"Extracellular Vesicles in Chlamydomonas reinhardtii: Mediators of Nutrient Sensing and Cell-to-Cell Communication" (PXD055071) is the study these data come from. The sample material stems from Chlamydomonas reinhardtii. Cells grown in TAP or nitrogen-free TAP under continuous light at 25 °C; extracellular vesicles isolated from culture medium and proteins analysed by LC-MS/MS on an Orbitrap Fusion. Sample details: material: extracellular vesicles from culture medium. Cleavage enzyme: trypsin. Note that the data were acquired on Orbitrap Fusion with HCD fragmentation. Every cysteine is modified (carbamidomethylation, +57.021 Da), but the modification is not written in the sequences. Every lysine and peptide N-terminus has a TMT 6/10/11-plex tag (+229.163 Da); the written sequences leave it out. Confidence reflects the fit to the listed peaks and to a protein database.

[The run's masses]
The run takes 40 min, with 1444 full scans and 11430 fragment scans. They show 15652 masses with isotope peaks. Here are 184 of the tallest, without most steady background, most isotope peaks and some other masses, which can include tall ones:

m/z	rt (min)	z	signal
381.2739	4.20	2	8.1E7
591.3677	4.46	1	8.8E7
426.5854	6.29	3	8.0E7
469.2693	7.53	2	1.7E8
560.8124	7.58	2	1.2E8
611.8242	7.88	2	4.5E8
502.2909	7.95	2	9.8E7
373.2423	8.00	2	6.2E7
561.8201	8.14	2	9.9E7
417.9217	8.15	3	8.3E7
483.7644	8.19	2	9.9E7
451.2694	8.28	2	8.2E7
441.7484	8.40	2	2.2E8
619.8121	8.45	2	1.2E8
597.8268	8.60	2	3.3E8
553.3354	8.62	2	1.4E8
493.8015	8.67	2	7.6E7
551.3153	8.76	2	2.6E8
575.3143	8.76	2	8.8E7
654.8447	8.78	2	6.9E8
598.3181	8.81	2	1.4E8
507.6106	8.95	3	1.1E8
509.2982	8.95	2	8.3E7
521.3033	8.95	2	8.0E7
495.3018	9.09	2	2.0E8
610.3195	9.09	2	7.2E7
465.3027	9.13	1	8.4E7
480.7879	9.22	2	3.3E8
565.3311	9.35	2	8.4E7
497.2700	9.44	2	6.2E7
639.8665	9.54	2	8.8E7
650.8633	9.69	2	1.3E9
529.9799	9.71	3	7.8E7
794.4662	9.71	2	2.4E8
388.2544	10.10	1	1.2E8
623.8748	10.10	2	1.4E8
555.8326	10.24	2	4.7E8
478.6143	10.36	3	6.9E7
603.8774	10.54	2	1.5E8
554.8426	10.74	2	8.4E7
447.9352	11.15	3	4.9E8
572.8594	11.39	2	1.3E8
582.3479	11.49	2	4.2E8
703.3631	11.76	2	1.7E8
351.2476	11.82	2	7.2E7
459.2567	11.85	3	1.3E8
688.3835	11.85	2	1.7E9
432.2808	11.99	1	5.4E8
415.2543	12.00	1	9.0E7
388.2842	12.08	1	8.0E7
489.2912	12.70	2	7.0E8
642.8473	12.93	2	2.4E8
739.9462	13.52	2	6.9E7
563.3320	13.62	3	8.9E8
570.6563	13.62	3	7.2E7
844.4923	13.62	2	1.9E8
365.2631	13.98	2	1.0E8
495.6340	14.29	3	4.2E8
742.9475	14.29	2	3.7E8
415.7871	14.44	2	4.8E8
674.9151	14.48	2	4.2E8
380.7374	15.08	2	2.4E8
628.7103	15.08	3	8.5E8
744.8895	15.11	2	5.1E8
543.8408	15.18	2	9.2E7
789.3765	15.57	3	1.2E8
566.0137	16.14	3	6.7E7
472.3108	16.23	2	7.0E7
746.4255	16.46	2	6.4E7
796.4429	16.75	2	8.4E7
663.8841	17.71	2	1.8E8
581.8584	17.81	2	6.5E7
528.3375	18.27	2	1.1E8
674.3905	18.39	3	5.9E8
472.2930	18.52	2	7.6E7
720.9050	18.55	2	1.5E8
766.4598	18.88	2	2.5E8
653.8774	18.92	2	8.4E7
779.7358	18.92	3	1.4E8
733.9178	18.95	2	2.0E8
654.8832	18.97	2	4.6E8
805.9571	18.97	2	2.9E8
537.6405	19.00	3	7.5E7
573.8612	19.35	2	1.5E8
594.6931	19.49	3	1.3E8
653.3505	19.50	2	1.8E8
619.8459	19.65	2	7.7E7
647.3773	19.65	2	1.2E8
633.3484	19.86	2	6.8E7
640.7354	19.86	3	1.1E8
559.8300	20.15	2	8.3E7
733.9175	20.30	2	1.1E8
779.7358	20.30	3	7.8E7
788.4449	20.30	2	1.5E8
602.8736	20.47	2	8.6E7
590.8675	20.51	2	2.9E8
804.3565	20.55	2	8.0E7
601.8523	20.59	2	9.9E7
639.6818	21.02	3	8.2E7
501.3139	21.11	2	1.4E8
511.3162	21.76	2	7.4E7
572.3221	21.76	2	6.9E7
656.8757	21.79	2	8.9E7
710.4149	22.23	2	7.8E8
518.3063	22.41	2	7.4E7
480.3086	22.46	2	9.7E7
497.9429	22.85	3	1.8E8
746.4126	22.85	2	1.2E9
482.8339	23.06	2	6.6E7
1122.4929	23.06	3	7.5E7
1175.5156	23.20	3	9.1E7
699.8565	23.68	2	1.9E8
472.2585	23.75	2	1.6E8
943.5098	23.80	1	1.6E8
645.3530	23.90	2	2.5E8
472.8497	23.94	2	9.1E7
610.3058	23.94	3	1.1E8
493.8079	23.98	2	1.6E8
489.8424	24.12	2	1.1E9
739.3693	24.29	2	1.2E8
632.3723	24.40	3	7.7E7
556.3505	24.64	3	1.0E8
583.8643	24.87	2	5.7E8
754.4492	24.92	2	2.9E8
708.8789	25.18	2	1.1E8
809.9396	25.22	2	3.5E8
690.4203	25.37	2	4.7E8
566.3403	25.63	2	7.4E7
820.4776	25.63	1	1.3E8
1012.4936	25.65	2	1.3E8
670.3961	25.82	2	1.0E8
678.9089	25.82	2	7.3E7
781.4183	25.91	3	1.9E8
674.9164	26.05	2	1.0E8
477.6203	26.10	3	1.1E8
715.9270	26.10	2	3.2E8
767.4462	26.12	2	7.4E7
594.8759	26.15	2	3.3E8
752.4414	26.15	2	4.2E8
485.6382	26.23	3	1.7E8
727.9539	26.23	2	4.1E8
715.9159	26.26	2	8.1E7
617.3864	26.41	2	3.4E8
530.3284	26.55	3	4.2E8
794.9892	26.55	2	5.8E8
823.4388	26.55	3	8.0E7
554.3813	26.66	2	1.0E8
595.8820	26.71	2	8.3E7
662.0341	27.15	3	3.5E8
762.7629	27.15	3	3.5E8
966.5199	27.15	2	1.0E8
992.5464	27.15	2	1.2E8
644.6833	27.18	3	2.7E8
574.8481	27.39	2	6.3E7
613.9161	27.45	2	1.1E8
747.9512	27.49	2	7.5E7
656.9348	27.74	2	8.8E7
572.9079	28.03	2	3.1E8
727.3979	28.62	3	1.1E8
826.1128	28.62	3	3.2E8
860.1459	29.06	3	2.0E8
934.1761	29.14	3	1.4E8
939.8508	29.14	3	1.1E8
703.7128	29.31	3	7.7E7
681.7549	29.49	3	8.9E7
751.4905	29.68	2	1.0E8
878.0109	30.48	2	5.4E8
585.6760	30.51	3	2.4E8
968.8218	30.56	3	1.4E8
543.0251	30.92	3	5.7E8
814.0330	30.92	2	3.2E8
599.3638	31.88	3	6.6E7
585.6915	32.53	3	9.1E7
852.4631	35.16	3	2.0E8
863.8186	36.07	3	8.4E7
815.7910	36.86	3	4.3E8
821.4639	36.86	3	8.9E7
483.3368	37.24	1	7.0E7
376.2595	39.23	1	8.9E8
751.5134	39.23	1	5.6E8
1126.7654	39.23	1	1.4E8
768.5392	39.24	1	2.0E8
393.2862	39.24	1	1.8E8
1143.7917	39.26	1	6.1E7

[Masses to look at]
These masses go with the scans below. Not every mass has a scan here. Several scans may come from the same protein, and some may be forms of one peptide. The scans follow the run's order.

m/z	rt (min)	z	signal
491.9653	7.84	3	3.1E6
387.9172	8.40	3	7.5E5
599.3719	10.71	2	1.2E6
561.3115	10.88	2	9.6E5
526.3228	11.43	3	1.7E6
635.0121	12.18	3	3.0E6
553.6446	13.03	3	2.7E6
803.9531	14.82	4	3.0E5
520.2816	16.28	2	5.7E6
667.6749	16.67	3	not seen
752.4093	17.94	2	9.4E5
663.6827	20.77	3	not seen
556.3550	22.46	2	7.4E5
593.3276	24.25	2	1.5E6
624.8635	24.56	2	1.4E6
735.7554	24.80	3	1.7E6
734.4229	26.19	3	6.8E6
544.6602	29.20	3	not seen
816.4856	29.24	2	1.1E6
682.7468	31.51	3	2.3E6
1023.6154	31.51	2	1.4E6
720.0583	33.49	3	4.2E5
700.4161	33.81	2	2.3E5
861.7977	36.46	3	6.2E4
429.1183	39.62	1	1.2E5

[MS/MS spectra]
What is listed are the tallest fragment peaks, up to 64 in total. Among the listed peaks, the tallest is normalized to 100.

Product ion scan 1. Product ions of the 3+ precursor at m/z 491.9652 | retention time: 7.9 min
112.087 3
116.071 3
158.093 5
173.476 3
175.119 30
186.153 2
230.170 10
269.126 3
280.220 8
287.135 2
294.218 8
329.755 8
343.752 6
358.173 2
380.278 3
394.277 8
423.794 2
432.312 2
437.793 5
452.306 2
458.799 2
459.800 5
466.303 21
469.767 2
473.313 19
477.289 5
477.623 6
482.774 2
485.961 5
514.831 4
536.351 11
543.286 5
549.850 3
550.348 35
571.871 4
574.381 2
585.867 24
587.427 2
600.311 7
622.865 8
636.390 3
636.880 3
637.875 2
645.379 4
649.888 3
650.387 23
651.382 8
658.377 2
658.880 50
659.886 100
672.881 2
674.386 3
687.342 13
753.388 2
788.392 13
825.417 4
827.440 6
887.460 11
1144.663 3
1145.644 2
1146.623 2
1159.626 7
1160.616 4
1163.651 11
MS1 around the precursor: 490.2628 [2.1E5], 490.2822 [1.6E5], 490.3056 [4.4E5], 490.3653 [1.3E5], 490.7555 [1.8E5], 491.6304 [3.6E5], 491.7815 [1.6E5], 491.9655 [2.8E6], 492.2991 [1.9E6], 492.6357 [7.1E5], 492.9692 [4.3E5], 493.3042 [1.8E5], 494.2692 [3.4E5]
Best candidate: KVTSGPAAER
Estimated confidence: 0.99
Source protein: Intraflagellar transport protein 81 (IFT81, Q68RJ5)
Fragment assignments:
112.087,Imm-R-NH3
158.093,y1-NH3
175.119,y1
230.170,tag ion
287.135,y2-NH3
294.218,b1 2+
343.752,b2 2+
358.173,y3-NH3
394.277,b3 2+
437.793,b4 2+
466.303,b5 2+
485.961,prec-H2O 3+
514.831,b6 2+
543.286,y5
550.348,b7 2+
585.867,b8 2+
587.427,b1
600.311,y6
650.387,b9 2+
687.342,y7
788.392,y8
887.460,y9

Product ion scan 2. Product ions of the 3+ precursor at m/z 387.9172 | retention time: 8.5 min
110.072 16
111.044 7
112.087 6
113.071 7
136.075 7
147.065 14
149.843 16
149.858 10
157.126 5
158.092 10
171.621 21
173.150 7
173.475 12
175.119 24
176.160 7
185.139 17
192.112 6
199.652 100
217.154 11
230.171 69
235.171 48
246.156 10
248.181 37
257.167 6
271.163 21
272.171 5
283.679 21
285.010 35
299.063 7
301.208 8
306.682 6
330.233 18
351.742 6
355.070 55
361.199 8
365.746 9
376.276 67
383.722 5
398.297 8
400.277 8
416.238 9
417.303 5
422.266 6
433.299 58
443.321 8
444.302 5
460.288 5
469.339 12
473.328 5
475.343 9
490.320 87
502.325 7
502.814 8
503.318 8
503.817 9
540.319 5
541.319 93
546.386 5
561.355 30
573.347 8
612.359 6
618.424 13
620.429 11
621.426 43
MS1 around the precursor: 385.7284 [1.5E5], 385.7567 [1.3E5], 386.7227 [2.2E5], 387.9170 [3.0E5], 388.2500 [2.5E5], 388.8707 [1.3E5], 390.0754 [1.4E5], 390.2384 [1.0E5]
Best candidate: no confident match

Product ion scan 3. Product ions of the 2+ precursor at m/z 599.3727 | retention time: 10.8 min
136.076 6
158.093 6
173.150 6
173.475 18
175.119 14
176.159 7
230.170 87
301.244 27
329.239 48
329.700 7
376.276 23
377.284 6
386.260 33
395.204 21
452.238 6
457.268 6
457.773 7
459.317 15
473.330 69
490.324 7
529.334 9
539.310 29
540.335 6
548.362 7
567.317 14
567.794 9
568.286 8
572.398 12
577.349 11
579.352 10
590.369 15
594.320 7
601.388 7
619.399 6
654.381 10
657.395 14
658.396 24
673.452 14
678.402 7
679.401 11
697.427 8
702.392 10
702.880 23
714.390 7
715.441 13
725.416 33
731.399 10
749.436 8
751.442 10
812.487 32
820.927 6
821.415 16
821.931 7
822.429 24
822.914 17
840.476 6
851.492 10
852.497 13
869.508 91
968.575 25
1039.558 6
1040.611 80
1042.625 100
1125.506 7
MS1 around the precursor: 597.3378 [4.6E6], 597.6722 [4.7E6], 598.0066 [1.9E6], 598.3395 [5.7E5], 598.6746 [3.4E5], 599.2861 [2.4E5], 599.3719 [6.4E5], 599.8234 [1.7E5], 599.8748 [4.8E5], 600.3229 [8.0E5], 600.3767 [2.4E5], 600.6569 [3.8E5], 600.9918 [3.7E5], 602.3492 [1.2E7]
Best candidate: VGPGGGAPK
Estimated confidence: 0.99
Source protein: TOG domain-containing protein (CHLRE_10g444400v5, A0A2K3DAQ4)
Fragment assignments:
230.170,tag ion
301.244,a1
329.239,b1
376.276,y1
386.260,b2
473.330,y2
540.335,b4
579.352,b5-H2O
590.369,prec-H2O 2+
601.388,y4
654.381,b6
715.441,y6
725.416,b7
812.487,y7
869.508,y8

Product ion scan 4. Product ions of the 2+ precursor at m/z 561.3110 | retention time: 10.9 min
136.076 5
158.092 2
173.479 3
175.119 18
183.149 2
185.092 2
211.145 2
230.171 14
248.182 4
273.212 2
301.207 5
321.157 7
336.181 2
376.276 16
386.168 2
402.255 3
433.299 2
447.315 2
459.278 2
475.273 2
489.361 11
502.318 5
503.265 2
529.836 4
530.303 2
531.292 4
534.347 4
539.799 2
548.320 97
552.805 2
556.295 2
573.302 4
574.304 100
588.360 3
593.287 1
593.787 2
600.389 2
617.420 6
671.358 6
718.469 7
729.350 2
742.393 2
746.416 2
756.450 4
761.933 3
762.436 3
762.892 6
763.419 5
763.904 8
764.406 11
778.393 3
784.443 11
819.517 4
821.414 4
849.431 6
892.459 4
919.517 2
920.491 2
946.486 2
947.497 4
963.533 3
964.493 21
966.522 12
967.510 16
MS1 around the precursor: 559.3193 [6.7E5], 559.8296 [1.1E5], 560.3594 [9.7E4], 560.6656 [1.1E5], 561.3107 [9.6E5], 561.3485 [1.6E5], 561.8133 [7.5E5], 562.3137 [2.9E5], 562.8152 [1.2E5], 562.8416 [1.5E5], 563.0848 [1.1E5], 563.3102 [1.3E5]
Best candidate: ATGDPIYR
Estimated confidence: 0.99
Source protein: alpha-1,2-Mannosidase (CHLRE_07g336600v5, A0A2K3DK84)
Fragment assignments:
136.076,Imm-Y
158.092,y1-NH3
175.119,y1
183.149,int(PI-CO)
211.145,int(PI)
230.171,tag ion
273.212,a1
301.207,b1
321.157,y2-NH3
402.255,b2
459.278,b3
531.292,y4-NH3
548.320,y4
552.805,prec-NH3 2+
556.295,b4-H2O
574.304,b4
671.358,b5
756.450,a6
784.443,b6
821.414,y7
947.497,b7

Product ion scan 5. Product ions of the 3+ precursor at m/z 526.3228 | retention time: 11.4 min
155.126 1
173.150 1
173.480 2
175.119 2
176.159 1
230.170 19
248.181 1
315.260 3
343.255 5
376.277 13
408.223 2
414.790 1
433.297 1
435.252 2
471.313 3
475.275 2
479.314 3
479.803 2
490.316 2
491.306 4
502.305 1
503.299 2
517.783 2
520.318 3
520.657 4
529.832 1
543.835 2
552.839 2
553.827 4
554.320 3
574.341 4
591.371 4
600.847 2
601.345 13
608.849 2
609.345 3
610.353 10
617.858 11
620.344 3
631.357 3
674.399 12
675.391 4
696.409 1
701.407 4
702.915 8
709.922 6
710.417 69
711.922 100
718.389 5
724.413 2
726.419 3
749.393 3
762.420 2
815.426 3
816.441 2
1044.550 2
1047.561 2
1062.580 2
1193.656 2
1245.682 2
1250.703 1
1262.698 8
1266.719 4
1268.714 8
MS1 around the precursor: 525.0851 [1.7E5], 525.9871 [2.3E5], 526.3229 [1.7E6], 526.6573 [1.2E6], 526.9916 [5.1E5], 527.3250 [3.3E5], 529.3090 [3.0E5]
Best candidate: LQKEEDK
Estimated confidence: 0.95
Source protein: BAR domain-containing protein (CHLRE_09g392500v5, A8IZS7)
Fragment assignments:
230.170,tag ion
315.260,a1
343.255,b1
376.277,y1
414.790,b3 2+
471.313,b2
479.314,b4 2+
491.306,y2
520.318,prec-H2O 3+
543.835,b5 2+
553.827,y5 2+
601.345,b6 2+
608.849,y6-H2O 2+
609.345,y6-NH3 2+
617.858,y6 2+
620.344,y3
749.393,y4

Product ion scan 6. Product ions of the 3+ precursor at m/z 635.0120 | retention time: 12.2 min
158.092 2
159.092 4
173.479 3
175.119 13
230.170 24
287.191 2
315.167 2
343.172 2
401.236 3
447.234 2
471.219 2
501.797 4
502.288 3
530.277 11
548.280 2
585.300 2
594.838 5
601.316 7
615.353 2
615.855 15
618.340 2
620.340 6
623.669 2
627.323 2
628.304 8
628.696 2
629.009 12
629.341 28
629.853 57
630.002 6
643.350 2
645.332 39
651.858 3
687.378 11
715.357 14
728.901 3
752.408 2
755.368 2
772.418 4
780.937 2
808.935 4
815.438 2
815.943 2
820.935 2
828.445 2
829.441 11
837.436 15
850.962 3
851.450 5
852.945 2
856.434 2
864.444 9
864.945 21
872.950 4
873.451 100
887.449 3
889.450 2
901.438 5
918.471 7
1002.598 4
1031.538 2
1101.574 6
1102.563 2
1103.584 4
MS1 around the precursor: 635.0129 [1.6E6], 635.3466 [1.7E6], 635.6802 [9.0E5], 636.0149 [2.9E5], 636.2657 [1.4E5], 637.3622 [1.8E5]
Best candidate: GNEANWKPTSNAR
Estimated confidence: 0.99
Source protein: BAR domain-containing protein (CHLRE_09g392500v5, A8IZS7)
Fragment assignments:
158.092,y1-NH3
159.092,Imm-W
175.119,y1
230.170,tag ion
287.191,b1
343.172,y3-NH3
401.236,b2
447.234,y4
471.219,int(PTSNA)
501.797,y7 2+
502.288,a3
530.277,b3
548.280,y5
594.838,y8 2+
601.316,b4
627.323,y6-H2O
628.304,y6-NH3
629.009,prec-H2O 3+
629.341,prec-NH3 3+
629.853,b7 2+
643.350,y9-NH3 2+
645.332,y6
651.858,y9 2+
687.378,y10 2+
715.357,b5
728.901,b9 2+
772.418,b10 2+
820.935,b11-NH3 2+
829.441,b11 2+
856.434,b12-NH3 2+
901.438,b6
1002.598,y7

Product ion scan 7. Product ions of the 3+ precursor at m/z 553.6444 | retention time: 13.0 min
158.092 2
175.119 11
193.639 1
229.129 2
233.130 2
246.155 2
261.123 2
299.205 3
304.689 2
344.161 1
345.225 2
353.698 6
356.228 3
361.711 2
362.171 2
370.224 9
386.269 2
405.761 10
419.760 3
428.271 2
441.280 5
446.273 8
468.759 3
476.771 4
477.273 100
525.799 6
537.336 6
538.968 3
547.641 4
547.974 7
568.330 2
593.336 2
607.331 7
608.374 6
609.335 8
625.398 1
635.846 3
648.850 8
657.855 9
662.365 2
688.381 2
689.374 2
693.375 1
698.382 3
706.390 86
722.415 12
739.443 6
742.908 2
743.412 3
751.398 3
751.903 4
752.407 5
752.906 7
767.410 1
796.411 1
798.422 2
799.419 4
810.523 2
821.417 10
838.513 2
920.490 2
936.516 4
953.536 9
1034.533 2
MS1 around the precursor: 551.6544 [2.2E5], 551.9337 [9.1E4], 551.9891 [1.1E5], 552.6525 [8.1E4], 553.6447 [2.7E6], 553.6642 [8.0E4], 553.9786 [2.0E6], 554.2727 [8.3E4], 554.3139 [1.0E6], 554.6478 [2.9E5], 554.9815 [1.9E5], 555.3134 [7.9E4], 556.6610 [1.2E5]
Best candidate: RPAANVDPYTVAR
Estimated confidence: 0.99
Source protein: Glutamine synthetase, chloroplastic (GLN2, Q42689)
Fragment assignments:
158.092,y1-NH3
175.119,y1
193.639,b1 2+
229.129,y2-NH3
233.130,int(PY-CO)
246.155,y2
261.123,int(PY)
304.689,b4-NH3 2+
344.161,int(PYT-H2O)
345.225,y3
353.698,y6 2+
361.711,b5-NH3 2+
362.171,int(PYT)
370.224,b5 2+
386.269,b1
419.760,b6 2+
446.273,y4
468.759,b7-NH3 2+
477.273,b7 2+
525.799,b8 2+
537.336,b3-NH3
547.641,prec-H2O 3+
547.974,prec-NH3 3+
607.331,b9 2+
608.374,b4-NH3
609.335,y5
625.398,b4
648.850,b10-H2O 2+
657.855,b10 2+
688.381,y6-H2O
698.382,b11-H2O 2+
706.390,y6
722.415,b5-NH3
739.443,b5
742.908,b12 2+
743.412,b12 2+ iso1
821.417,y7
838.513,b6
920.490,y8
936.516,b7-NH3
953.536,b7
1034.533,y9

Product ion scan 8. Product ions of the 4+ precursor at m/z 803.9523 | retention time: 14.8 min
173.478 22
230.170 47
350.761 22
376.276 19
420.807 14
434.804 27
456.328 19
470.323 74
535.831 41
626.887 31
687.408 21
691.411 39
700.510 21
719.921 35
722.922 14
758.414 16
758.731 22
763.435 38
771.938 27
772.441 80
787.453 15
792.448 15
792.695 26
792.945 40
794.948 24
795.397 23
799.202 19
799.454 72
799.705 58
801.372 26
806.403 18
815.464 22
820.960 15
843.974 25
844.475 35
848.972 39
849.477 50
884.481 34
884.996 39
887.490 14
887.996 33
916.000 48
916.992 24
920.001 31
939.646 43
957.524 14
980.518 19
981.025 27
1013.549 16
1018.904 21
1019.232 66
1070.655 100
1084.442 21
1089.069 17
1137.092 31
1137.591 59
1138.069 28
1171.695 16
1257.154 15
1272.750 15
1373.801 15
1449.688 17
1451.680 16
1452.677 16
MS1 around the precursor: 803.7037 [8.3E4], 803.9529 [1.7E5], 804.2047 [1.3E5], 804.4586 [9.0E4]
Best candidate: IKPAAPSEEGSGGGAATTTPTAAKPTR picked at isotope +1
Estimated confidence: 0.99
Source protein: 5'-3' exonuclease domain-containing protein (CHLRE_03g205809v5, A0A2K3DZQ4)
Fragment assignments:
230.170,tag ion
350.761,b2 2+
434.804,b4 2+
470.323,b5 2+
535.831,y8 2+
626.887,b8 2+
687.408,y11 2+
691.411,b9 2+
700.510,b2
719.921,b10 2+
722.922,y12 2+
763.435,b11 2+
799.202,prec-H2O 4+
799.454,prec-NH3 4+
799.705,prec-NH3 4+ iso1
815.464,y15 2+
843.974,y16 2+
844.475,y16 2+ iso1
848.972,b14 2+
849.477,b14 2+ iso1
884.481,b15 2+
887.490,y17 2+
887.996,y17 2+ iso1
916.000,y18 2+
920.001,b16 2+
939.646,b5
980.518,y19 2+
981.025,y19 2+ iso1
1070.655,y8
1137.092,y22 2+
1137.591,y22 2+ iso1
1171.695,y9
1272.750,y10
1373.801,y11

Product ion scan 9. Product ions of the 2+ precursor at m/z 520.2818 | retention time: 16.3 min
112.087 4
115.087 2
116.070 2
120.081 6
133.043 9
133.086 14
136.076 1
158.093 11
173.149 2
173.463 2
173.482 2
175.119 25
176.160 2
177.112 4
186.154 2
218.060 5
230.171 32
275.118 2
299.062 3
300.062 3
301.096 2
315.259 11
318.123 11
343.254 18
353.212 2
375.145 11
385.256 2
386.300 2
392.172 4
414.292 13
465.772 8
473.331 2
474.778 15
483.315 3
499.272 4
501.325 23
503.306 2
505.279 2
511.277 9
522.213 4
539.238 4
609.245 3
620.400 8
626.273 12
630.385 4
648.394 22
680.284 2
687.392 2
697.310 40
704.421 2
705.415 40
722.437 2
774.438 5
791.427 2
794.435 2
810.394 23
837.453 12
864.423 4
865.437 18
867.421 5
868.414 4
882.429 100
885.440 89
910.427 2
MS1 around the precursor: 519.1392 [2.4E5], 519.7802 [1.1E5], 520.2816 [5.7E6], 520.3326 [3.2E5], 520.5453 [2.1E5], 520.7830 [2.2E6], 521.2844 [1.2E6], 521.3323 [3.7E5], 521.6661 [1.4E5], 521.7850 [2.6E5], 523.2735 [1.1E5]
Best candidate: LASFGCR
Estimated confidence: 0.99
Source protein: Carbamoyl phosphate synthase arginine-specific small chain (CHLRE_06g308500v5, A8IMN5)
Fragment assignments:
112.087,Imm-R-NH3
120.081,Imm-F
133.043,Imm-C(cam)
158.093,y1-NH3
175.119,y1
218.060,int(GC)
230.171,tag ion
315.259,a1
318.123,y2-NH3
343.254,b1
375.145,y3-NH3
386.300,a2
392.172,y3
414.292,b2
473.331,a3
483.315,b3-H2O
501.325,b3
511.277,prec-H2O 2+
522.213,y4-NH3
539.238,y4
609.245,y5-NH3
620.400,a4
626.273,y5
630.385,b4-H2O
648.394,b4
680.284,y6-NH3
697.310,y6
705.415,b5

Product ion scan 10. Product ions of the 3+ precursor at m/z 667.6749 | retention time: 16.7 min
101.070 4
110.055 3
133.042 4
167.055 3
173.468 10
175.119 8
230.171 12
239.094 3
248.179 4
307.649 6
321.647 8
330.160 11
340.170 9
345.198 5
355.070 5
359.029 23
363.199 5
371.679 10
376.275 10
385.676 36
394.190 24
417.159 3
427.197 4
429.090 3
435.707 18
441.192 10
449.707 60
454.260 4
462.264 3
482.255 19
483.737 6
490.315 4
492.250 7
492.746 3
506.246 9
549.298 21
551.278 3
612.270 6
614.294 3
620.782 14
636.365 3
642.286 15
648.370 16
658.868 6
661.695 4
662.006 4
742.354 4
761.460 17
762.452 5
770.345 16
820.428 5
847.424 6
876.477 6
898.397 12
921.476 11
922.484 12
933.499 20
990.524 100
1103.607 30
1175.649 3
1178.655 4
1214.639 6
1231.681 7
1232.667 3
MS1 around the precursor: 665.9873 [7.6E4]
Best candidate: DHCQQIGGDLVSVTSR
Estimated confidence: 0.99
Source protein: C-type lectin domain-containing protein (CHLRE_10g451600v5, A0A2K3DB77)
Fragment assignments:
101.070,Imm-Q
133.042,Imm-C(cam)
175.119,y1
230.171,tag ion
321.647,b3 2+
345.198,b1
363.199,y3
385.676,b4 2+
441.192,b5-NH3 2+
449.707,b5 2+
454.260,a2
462.264,y4
482.255,b2
506.246,b6 2+
549.298,y5
612.270,b9-NH3 2+
614.294,a3
620.782,b9 2+
642.286,b3
648.370,y6
662.006,prec-NH3 3+
742.354,a4
761.460,y7
770.345,b4
876.477,y8
898.397,b5
933.499,y9
990.524,y10
1103.607,y11
1214.639,y12-NH3

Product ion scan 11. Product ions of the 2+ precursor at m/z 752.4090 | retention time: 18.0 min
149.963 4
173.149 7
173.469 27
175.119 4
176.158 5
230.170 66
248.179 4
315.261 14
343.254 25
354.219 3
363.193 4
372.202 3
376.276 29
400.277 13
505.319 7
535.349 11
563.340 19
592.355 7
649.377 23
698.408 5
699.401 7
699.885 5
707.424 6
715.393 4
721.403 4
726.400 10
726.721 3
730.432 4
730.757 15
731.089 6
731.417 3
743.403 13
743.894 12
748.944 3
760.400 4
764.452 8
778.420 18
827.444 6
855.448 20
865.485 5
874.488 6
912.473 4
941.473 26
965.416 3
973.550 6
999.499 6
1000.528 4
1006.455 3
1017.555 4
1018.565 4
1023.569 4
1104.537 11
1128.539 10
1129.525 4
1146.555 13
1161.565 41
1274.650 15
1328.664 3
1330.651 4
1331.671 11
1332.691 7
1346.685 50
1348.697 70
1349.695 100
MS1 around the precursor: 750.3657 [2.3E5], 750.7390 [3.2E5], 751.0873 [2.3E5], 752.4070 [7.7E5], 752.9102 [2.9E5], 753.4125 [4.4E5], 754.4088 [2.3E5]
Best candidate: LGYYEGSEK
Estimated confidence: 0.99
Source protein: C-type lectin domain-containing protein (CHLRE_10g451600v5, A0A2K3DB77)
Fragment assignments:
230.170,tag ion
315.261,a1
343.254,b1
376.276,y1
400.277,b2
505.319,y2
535.349,a3
563.340,b3
592.355,y3
649.377,y4
698.408,a4
726.400,b4
743.403,prec-H2O 2+
743.894,prec-NH3 2+
760.400,y5-H2O
778.420,y5
855.448,b5
912.473,b6
941.473,y6
999.499,b7
1104.537,y7
1128.539,b8
1161.565,y8

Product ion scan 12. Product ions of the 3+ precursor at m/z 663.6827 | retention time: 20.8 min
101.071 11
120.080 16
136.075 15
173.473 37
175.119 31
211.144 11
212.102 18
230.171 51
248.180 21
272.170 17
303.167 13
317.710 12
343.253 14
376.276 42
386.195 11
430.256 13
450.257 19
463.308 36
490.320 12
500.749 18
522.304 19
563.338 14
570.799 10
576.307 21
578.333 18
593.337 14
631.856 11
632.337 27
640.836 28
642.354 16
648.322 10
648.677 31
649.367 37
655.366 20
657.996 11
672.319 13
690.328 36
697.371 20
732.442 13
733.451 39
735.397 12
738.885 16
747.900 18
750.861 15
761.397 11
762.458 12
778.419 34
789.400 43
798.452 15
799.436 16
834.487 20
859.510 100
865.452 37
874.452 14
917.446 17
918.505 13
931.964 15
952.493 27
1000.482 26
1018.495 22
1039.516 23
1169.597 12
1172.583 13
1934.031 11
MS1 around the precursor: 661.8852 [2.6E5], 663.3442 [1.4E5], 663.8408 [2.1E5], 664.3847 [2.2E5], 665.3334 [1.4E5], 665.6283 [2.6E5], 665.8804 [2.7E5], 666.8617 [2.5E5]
Best candidate: no reliable match

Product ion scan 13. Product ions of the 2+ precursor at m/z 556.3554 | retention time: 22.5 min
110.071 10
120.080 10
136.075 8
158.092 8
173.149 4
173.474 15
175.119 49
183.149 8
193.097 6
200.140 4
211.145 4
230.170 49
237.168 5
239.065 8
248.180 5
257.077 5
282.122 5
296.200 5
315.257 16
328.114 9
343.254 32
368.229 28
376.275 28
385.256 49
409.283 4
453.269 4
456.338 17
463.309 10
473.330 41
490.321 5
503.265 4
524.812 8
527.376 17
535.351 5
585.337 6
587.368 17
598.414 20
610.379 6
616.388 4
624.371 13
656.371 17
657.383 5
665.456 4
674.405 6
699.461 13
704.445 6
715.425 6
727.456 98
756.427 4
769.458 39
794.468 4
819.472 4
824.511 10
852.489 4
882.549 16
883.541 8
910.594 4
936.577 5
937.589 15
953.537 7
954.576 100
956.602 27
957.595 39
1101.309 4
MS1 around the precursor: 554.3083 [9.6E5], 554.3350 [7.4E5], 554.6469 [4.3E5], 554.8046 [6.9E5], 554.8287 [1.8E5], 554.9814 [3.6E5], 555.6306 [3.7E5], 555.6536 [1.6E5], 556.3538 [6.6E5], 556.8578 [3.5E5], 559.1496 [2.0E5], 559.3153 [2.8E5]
Best candidate: LLAAEPLR
Estimated confidence: 0.95
Source protein: 5'-3' exonuclease domain-containing protein (CHLRE_03g205809v5, A0A2K3DZQ4)
Fragment assignments:
158.092,y1-NH3
175.119,y1
183.149,int(PL-CO)
211.145,int(PL)
230.170,tag ion
315.257,a1
343.254,b1
368.229,y3-NH3
385.256,y3
456.338,b2
527.376,b3
585.337,y5
598.414,b4
656.371,y6
699.461,a5
727.456,b5
769.458,y7
824.511,b6
937.589,b7

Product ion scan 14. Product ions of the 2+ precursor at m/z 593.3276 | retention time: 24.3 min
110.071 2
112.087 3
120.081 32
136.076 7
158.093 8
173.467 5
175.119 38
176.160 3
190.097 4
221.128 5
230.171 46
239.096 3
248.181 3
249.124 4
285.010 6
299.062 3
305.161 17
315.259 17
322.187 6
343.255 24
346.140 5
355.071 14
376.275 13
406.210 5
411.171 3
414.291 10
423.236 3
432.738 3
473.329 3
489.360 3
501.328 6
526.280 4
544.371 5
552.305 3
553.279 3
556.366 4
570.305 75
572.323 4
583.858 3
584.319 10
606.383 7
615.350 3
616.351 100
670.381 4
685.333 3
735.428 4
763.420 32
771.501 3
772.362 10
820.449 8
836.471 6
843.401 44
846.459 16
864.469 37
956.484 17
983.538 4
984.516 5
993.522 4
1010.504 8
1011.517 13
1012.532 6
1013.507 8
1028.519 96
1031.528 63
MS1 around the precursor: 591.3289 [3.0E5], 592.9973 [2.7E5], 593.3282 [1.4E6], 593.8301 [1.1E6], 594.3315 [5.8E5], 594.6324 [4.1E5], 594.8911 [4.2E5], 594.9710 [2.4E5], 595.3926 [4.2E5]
Best candidate: IASDFTFR
Estimated confidence: 0.99
Source protein: Proton pump-interactor 1 (CHLRE_03g194350v5, A0A2K3DYI3)
Fragment assignments:
112.087,Imm-R-NH3
120.081,Imm-F
158.093,y1-NH3
175.119,y1
221.128,int(FT-CO)
230.171,tag ion
249.124,int(FT)
305.161,y2-NH3
315.259,a1
322.187,y2
343.255,b1
406.210,y3-NH3
414.291,b2
423.236,y3
473.329,a3
501.328,b3
553.279,y4-NH3
570.305,y4
584.319,prec-H2O 2+
616.351,b4
685.333,y5
735.428,a5
763.420,b5
772.362,y6
836.471,a6
843.401,y7
846.459,b6-H2O
864.469,b6
993.522,b7-H2O

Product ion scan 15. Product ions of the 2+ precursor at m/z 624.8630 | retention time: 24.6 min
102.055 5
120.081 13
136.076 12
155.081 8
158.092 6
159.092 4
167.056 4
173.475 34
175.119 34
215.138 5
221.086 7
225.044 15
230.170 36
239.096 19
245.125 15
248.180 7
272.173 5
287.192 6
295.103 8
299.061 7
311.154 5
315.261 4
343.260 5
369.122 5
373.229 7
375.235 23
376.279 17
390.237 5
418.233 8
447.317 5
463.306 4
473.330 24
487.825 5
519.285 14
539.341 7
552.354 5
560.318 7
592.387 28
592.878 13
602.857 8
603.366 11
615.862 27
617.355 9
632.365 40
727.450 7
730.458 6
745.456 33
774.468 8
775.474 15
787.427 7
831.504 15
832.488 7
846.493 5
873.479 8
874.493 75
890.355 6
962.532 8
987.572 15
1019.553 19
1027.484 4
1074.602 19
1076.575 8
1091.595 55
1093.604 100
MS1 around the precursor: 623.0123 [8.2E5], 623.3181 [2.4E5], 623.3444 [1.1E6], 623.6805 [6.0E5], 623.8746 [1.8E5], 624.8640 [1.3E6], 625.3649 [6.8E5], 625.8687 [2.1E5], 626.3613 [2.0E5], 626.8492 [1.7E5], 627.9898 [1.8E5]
Best candidate: GMTLIEISR
Estimated confidence: 0.99
Source protein: Intraflagellar transport protein 81 (IFT81, Q68RJ5)
Fragment assignments:
102.055,Imm-E
158.092,y1-NH3
175.119,y1
230.170,tag ion
245.125,y2-NH3
287.192,b1
375.235,y3
390.237,a2
418.233,b2
519.285,b3
615.862,prec-H2O 2+
617.355,y5
632.365,b4
727.450,b5-H2O
730.458,y6
745.456,b5
831.504,y7
846.493,a6
874.493,b6
962.532,y8
987.572,b7
1074.602,b8

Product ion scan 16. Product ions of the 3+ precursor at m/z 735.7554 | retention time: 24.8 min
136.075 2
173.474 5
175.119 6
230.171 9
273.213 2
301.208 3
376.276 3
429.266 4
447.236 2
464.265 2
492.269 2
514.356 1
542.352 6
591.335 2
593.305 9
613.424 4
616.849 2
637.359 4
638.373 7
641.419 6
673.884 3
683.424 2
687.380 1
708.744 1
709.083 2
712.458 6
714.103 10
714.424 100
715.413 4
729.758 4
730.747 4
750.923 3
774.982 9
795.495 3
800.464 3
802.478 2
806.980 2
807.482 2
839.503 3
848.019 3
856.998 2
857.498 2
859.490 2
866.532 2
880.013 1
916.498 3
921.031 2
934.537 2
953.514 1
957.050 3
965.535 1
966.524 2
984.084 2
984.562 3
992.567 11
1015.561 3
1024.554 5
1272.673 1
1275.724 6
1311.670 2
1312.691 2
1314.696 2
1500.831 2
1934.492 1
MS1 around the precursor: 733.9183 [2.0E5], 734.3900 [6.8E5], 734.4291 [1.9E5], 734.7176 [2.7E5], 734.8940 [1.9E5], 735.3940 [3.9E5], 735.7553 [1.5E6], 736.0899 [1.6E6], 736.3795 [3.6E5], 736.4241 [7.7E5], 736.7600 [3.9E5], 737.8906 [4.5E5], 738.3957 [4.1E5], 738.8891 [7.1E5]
Best candidate: AQLVAM[Oxidation]APIKDEW[Trp->Kynurenin]VR
Estimated confidence: 0.90
Source protein: GPR1/FUN34/yaaH family protein (CHLRE_17g700750v5, A8IQG4)
Fragment assignments:
175.119,y1
230.171,tag ion
273.213,a1
301.208,b1
429.266,b2
447.236,y3-NH3
464.265,y3
514.356,a3
542.352,b3
593.305,y4
613.424,a4
638.373,y8 2+
641.419,b4
673.884,y9 2+
712.458,b5
714.424,prec-CH4SO 3+
729.758,prec-H2O 3+
795.495,b6-CH4SO
806.980,b11 2+
807.482,b11 2+ iso1
859.490,b6
866.532,b7-CH4SO
966.524,b13 2+
1275.724,y8
1500.831,y11-CH4SO

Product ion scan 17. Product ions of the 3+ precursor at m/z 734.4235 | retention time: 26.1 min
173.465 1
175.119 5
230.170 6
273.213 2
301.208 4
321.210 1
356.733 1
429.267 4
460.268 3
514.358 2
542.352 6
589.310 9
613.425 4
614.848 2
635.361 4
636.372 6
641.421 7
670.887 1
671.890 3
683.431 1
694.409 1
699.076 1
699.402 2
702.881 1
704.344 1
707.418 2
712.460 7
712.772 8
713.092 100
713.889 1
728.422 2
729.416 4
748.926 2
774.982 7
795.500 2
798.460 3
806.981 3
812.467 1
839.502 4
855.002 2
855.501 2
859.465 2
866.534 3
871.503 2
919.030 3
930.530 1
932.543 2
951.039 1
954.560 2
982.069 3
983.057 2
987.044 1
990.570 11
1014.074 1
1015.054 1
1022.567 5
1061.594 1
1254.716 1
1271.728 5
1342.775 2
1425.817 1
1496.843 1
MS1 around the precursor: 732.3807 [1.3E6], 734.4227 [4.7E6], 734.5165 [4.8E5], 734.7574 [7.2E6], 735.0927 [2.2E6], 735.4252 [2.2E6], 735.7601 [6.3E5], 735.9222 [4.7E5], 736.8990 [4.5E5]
Against scan 16, this peptide measures about 4.00 Da lighter. The peaks in common include scan 16's b1, b2, b3, b4, b5, b11 2+ and y1. Shifted by that mass, divided by the ion's charge: that scan's y3 to 460.268, y4 to 589.310, y8 to 1271.728, y8 2+ to 636.372, y9 2+ to 671.890.
Best candidate: AQLVAM[Oxidation]APIKDEWVR
Estimated confidence: 0.99
Source protein: GPR1/FUN34/yaaH family protein (CHLRE_17g700750v5, A8IQG4)
Fragment assignments:
175.119,y1
230.170,tag ion
273.213,a1
301.208,b1
429.267,b2
460.268,y3
514.358,a3
542.352,b3
589.310,y4
613.425,a4
636.372,y8 2+
641.421,b4
671.890,y9 2+
683.431,int(PIKD)
704.344,y5
712.460,b5
713.092,prec-CH4SO 3+
728.422,prec-H2O 3+
795.500,b6-CH4SO
798.460,b11-NH3 2+
806.981,b11 2+
866.534,b7-CH4SO
871.503,b12 2+
919.030,y14-CH4SO 2+
930.530,b7
951.039,y14 2+
1014.074,b14 2+
1061.594,y6
1254.716,y8-NH3
1271.728,y8
1342.775,y9
1425.817,y10-CH4SO
1496.843,y11-CH4SO

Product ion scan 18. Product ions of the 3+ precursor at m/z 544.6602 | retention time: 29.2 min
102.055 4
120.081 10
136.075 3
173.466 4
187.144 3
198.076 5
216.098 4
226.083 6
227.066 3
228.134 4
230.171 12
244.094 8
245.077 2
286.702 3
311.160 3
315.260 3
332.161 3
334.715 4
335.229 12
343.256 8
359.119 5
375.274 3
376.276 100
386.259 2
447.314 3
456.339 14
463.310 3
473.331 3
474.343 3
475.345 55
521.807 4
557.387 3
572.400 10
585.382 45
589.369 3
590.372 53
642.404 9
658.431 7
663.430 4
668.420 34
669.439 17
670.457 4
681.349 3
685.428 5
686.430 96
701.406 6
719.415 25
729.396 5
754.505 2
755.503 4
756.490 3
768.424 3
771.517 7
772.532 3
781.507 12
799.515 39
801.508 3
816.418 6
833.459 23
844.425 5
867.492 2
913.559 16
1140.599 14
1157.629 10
Best candidate: LLETLNEDVK
Estimated confidence: 0.99
Source protein: Intraflagellar transport protein 81 (IFT81, Q68RJ5)
Fragment assignments:
102.055,Imm-E
216.098,int(NE-CO)
226.083,int(NE-H2O)
227.066,int(ED-H2O)
228.134,int(LN)
230.171,tag ion
244.094,int(NE)
245.077,int(ED)
315.260,a1
343.256,b1
359.119,int(NED)
376.276,y1
456.339,b2
475.345,y2
557.387,a3
585.382,b3
590.372,y3
658.431,a4
668.420,b4-H2O
686.430,b4
701.406,y4-H2O
719.415,y4
771.517,a5
781.507,b5-H2O
799.515,b5
833.459,y5
913.559,b6
1140.599,b8-NH3
1157.629,b8

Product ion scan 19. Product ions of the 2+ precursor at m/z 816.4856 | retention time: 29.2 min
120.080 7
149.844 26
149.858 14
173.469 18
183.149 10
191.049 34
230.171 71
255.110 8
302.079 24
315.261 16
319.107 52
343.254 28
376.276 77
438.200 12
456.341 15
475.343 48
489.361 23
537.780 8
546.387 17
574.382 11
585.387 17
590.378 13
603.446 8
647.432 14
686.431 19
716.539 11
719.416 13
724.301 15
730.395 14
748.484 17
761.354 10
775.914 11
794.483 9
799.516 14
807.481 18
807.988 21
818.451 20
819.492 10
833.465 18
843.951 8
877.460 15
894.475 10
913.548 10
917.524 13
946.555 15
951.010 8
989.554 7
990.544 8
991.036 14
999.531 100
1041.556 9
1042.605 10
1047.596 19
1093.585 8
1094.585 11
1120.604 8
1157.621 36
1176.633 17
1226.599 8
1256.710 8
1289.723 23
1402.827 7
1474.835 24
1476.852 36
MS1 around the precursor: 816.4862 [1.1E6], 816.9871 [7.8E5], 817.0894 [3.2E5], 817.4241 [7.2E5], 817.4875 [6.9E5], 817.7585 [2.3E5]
Same neutral mass as scan 18, in a different charge state and at about the same time. Recurring here: scan 18's b5, b6, b8, y1, y2, y3, y4 and y5.
Best candidate: LLETLNEDVK
Estimated confidence: 0.99
Source protein: Intraflagellar transport protein 81 (IFT81, Q68RJ5)
Fragment assignments:
230.171,tag ion
315.261,a1
343.254,b1
376.276,y1
456.341,b2
475.343,y2
585.387,b3
590.378,y3
686.431,b4
719.416,y4
799.516,b5
807.481,prec-H2O 2+
807.988,prec-H2O 2+ iso1
833.465,y5
913.548,b6
946.555,y6
1042.605,b7
1047.596,y7
1157.621,b8
1176.633,y8
1256.710,b9
1289.723,y9

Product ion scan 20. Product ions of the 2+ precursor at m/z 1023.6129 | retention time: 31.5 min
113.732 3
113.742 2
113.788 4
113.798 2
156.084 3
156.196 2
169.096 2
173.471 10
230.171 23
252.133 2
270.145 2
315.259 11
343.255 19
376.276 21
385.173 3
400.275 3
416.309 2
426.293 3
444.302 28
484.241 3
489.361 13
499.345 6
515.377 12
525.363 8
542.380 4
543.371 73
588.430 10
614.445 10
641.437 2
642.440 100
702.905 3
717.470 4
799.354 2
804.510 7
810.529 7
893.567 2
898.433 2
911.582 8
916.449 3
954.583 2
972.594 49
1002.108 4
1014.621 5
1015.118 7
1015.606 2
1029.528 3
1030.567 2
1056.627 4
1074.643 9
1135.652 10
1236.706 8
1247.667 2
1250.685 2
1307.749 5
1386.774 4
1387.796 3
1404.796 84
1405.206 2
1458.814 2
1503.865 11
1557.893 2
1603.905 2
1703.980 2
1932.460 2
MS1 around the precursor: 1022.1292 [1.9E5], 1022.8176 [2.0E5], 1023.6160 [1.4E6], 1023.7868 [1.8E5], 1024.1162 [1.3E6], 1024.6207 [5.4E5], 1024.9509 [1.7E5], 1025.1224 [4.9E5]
Best candidate: ITVVPATYPASEVLK
Estimated confidence: 0.99
Source protein: Carbamoyl phosphate synthase arginine-specific small chain (CHLRE_06g308500v5, A8IMN5)
Fragment assignments:
169.096,int(PA)
230.171,tag ion
252.133,int(PAT-H2O)
270.145,int(PAT)
315.259,a1
343.255,b1
376.276,y1
385.173,int(PASE)
416.309,a2
426.293,b2-H2O
444.302,b2
484.241,int(PASEV)
489.361,y2
515.377,a3
525.363,b3-H2O
543.371,b3
588.430,y3
614.445,a4
642.440,b4
702.905,y11 2+
717.470,y4
804.510,y5
810.529,b6
893.567,b7-H2O
911.582,b7
954.583,y7-H2O
972.594,y7
1014.621,prec-H2O 2+
1015.118,prec-H2O 2+ iso1
1056.627,b8-H2O
1074.643,b8
1135.652,y8
1236.706,y9
1307.749,y10
1386.774,y11-H2O
1404.796,y11
1458.814,b12
1503.865,y12
1703.980,y14

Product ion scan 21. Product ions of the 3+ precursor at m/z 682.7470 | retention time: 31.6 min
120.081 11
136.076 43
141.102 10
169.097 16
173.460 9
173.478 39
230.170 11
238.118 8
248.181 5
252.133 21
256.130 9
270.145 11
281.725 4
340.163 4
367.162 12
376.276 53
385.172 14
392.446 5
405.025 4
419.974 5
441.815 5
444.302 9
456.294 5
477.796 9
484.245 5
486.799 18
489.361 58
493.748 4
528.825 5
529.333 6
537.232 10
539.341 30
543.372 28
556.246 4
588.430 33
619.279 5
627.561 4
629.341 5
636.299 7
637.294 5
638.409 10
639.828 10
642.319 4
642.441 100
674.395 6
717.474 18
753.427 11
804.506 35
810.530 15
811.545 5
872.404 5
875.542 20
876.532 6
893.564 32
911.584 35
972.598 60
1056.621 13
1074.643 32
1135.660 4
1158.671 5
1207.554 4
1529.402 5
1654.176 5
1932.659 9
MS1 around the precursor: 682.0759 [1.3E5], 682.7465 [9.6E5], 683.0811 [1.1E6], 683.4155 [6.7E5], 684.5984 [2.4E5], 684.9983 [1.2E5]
The same neutral mass as scan 20, in a different charge state and at about the same time. Shared peaks include scan 20's b8, y1, y2, y3, y4, y5, y7 and y8.
Best candidate: ITVVPATYPASEVLK
Estimated confidence: 0.99
Source protein: Carbamoyl phosphate synthase arginine-specific small chain (CHLRE_06g308500v5, A8IMN5)
Fragment assignments:
136.076,Imm-Y
141.102,int(PA-CO)
169.097,int(PA)
230.170,tag ion
238.118,int(PAS-H2O)
252.133,int(PAT-H2O)
256.130,int(PAS)
270.145,int(PAT)
376.276,y1
385.172,int(PASE)
444.302,b2
477.796,y7-H2O 2+
484.245,int(PASEV)
486.799,y7 2+
489.361,y2
543.372,b3
588.430,y3
642.441,b4
717.474,y4
804.506,y5
810.530,b6
875.542,y6
893.564,b7-H2O
911.584,b7
972.598,y7
1074.643,b8
1135.660,y8

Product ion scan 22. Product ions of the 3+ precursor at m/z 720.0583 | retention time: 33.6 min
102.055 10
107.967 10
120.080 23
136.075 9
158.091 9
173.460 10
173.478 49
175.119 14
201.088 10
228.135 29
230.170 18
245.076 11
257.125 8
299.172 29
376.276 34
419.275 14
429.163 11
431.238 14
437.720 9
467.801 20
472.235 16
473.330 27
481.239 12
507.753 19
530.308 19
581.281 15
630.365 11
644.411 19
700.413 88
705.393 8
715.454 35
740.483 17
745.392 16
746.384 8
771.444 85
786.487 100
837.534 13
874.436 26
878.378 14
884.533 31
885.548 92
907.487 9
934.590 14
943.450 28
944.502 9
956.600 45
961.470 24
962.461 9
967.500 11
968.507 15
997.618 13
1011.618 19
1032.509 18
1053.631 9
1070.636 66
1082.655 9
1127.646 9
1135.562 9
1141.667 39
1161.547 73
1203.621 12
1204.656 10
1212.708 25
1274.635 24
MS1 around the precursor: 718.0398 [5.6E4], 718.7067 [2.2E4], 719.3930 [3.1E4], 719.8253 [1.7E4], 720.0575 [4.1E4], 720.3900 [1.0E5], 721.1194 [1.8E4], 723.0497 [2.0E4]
Best candidate: TLGEDESAELLAGLVQQR
Estimated confidence: 0.99
Source protein: a variant or close relative of C-type lectin domain-containing protein (CHLRE_10g451600v5, A0A2K3DB77)
Fragment assignments:
102.055,Imm-E
158.091,y1-NH3
175.119,y1
230.170,tag ion
431.238,y3
473.330,a3
530.308,y4
630.365,b4
700.413,y6
745.392,b5
771.444,y7
874.436,b6
884.533,y8
943.450,b7-H2O
961.470,b7
997.618,y9
1032.509,b8
1161.547,b9
1274.635,b10

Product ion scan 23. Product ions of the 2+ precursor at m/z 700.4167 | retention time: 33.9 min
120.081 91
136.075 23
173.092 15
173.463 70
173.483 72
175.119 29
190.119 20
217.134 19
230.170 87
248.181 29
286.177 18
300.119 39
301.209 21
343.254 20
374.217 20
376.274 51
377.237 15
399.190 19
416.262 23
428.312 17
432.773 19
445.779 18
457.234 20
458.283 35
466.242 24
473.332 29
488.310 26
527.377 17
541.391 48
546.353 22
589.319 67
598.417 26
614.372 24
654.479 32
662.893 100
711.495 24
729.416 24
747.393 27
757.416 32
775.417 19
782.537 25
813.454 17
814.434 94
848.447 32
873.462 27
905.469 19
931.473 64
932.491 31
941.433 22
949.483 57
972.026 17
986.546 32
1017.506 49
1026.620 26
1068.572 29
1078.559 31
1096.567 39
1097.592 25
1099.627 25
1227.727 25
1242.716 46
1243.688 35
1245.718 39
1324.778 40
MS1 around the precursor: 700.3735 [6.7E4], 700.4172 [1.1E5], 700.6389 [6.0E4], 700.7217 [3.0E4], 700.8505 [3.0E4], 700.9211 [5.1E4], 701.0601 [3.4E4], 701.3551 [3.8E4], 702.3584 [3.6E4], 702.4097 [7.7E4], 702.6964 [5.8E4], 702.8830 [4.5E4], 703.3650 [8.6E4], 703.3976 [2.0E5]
Best candidate: ALLALWEAQR
Estimated confidence: 0.90
Source protein: Uncharacterized protein (CHLRE_17g712300v5, A0A2K3CPR2)
Fragment assignments:
175.119,y1
230.170,tag ion
301.209,b1
374.217,y3
527.377,b3
598.417,b4
711.495,b5
873.462,y7
986.546,y8
1026.620,b7
1099.627,y9

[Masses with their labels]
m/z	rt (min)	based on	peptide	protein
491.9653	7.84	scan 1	KVTSGPAAER	IFT81
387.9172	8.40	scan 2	unknown	-
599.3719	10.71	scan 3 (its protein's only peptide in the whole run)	VGPGGGAPK	TOG domain-containing protein (A0A2K3DAQ4) (rests on one peptide)
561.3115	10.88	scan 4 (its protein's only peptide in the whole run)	ATGDPIYR	alpha-1,2-Mannosidase (A0A2K3DK84) (rests on one peptide)
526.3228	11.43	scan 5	LQKEEDK	BAR domain-containing protein (A8IZS7)
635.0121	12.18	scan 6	GNEANWKPTSNAR	BAR domain-containing protein (A8IZS7)
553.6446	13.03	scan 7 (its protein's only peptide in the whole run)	RPAANVDPYTVAR	GLN2 (rests on one peptide)
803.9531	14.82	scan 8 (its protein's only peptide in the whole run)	IKPAAPSEEGSGGGAATTTPTAAKPTR picked at isotope +1	5'-3' exonuclease domain-containing protein (A0A2K3DZQ4) (rests on one peptide)
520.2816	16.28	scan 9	LASFGCR	Carbamoyl phosphate synthase arginine-specific small chain (A8IMN5)
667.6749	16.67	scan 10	DHCQQIGGDLVSVTSR	C-type lectin domain-containing protein (A0A2K3DB77)
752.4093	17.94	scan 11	LGYYEGSEK	C-type lectin domain-containing protein (A0A2K3DB77)
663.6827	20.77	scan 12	unknown	-
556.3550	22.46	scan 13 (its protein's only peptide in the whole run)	LLAAEPLR	5'-3' exonuclease domain-containing protein (A0A2K3DZQ4) (rests on one peptide)
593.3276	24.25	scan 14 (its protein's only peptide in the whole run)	IASDFTFR	Proton pump-interactor 1 (A0A2K3DYI3) (rests on one peptide)
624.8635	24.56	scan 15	GMTLIEISR	IFT81
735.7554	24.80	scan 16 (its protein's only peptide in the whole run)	AQLVAM[Oxidation]APIKDEW[Trp->Kynurenin]VR	GPR1/FUN34/yaaH family protein (A8IQG4) (rests on one peptide)
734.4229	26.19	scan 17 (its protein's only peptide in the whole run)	AQLVAM[Oxidation]APIKDEWVR	GPR1/FUN34/yaaH family protein (A8IQG4) (rests on one peptide)
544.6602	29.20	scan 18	LLETLNEDVK	IFT81
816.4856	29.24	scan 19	LLETLNEDVK	IFT81
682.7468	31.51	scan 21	ITVVPATYPASEVLK	Carbamoyl phosphate synthase arginine-specific small chain (A8IMN5)
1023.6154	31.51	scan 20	ITVVPATYPASEVLK	Carbamoyl phosphate synthase arginine-specific small chain (A8IMN5)
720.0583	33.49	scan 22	TLGEDESAELLAGLVQQR	a variant or close relative of C-type lectin domain-containing protein (A0A2K3DB77)
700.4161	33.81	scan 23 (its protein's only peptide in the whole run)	ALLALWEAQR	Uncharacterized protein (A0A2K3CPR2) (rests on one peptide)
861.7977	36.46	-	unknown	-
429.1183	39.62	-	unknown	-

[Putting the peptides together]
- Scans 1, 15, 18 and 19: 3 peptides of Intraflagellar transport protein 81 (IFT81, Q68RJ5). These scans cover residues 260-269, 481-489 and 581-590 of its 683 residues.
- Scans 5 and 6: 2 peptides of BAR domain-containing protein (CHLRE_09g392500v5, A8IZS7). These scans cover residues 19-31 and 197-203 of its 340 residues.
- Scans 8 and 13: 2 peptides of 5'-3' exonuclease domain-containing protein (CHLRE_03g205809v5, A0A2K3DZQ4). These scans cover residues 126-152 and 292-299 of its 715 residues.
- Scans 9, 20 and 21: 2 peptides of Carbamoyl phosphate synthase arginine-specific small chain (CHLRE_06g308500v5, A8IMN5). These scans cover residues 287-308 of its 461 residues.
- Scans 10, 11 and 22: 3 peptides of C-type lectin domain-containing protein (CHLRE_10g451600v5, A0A2K3DB77) or of its close relatives.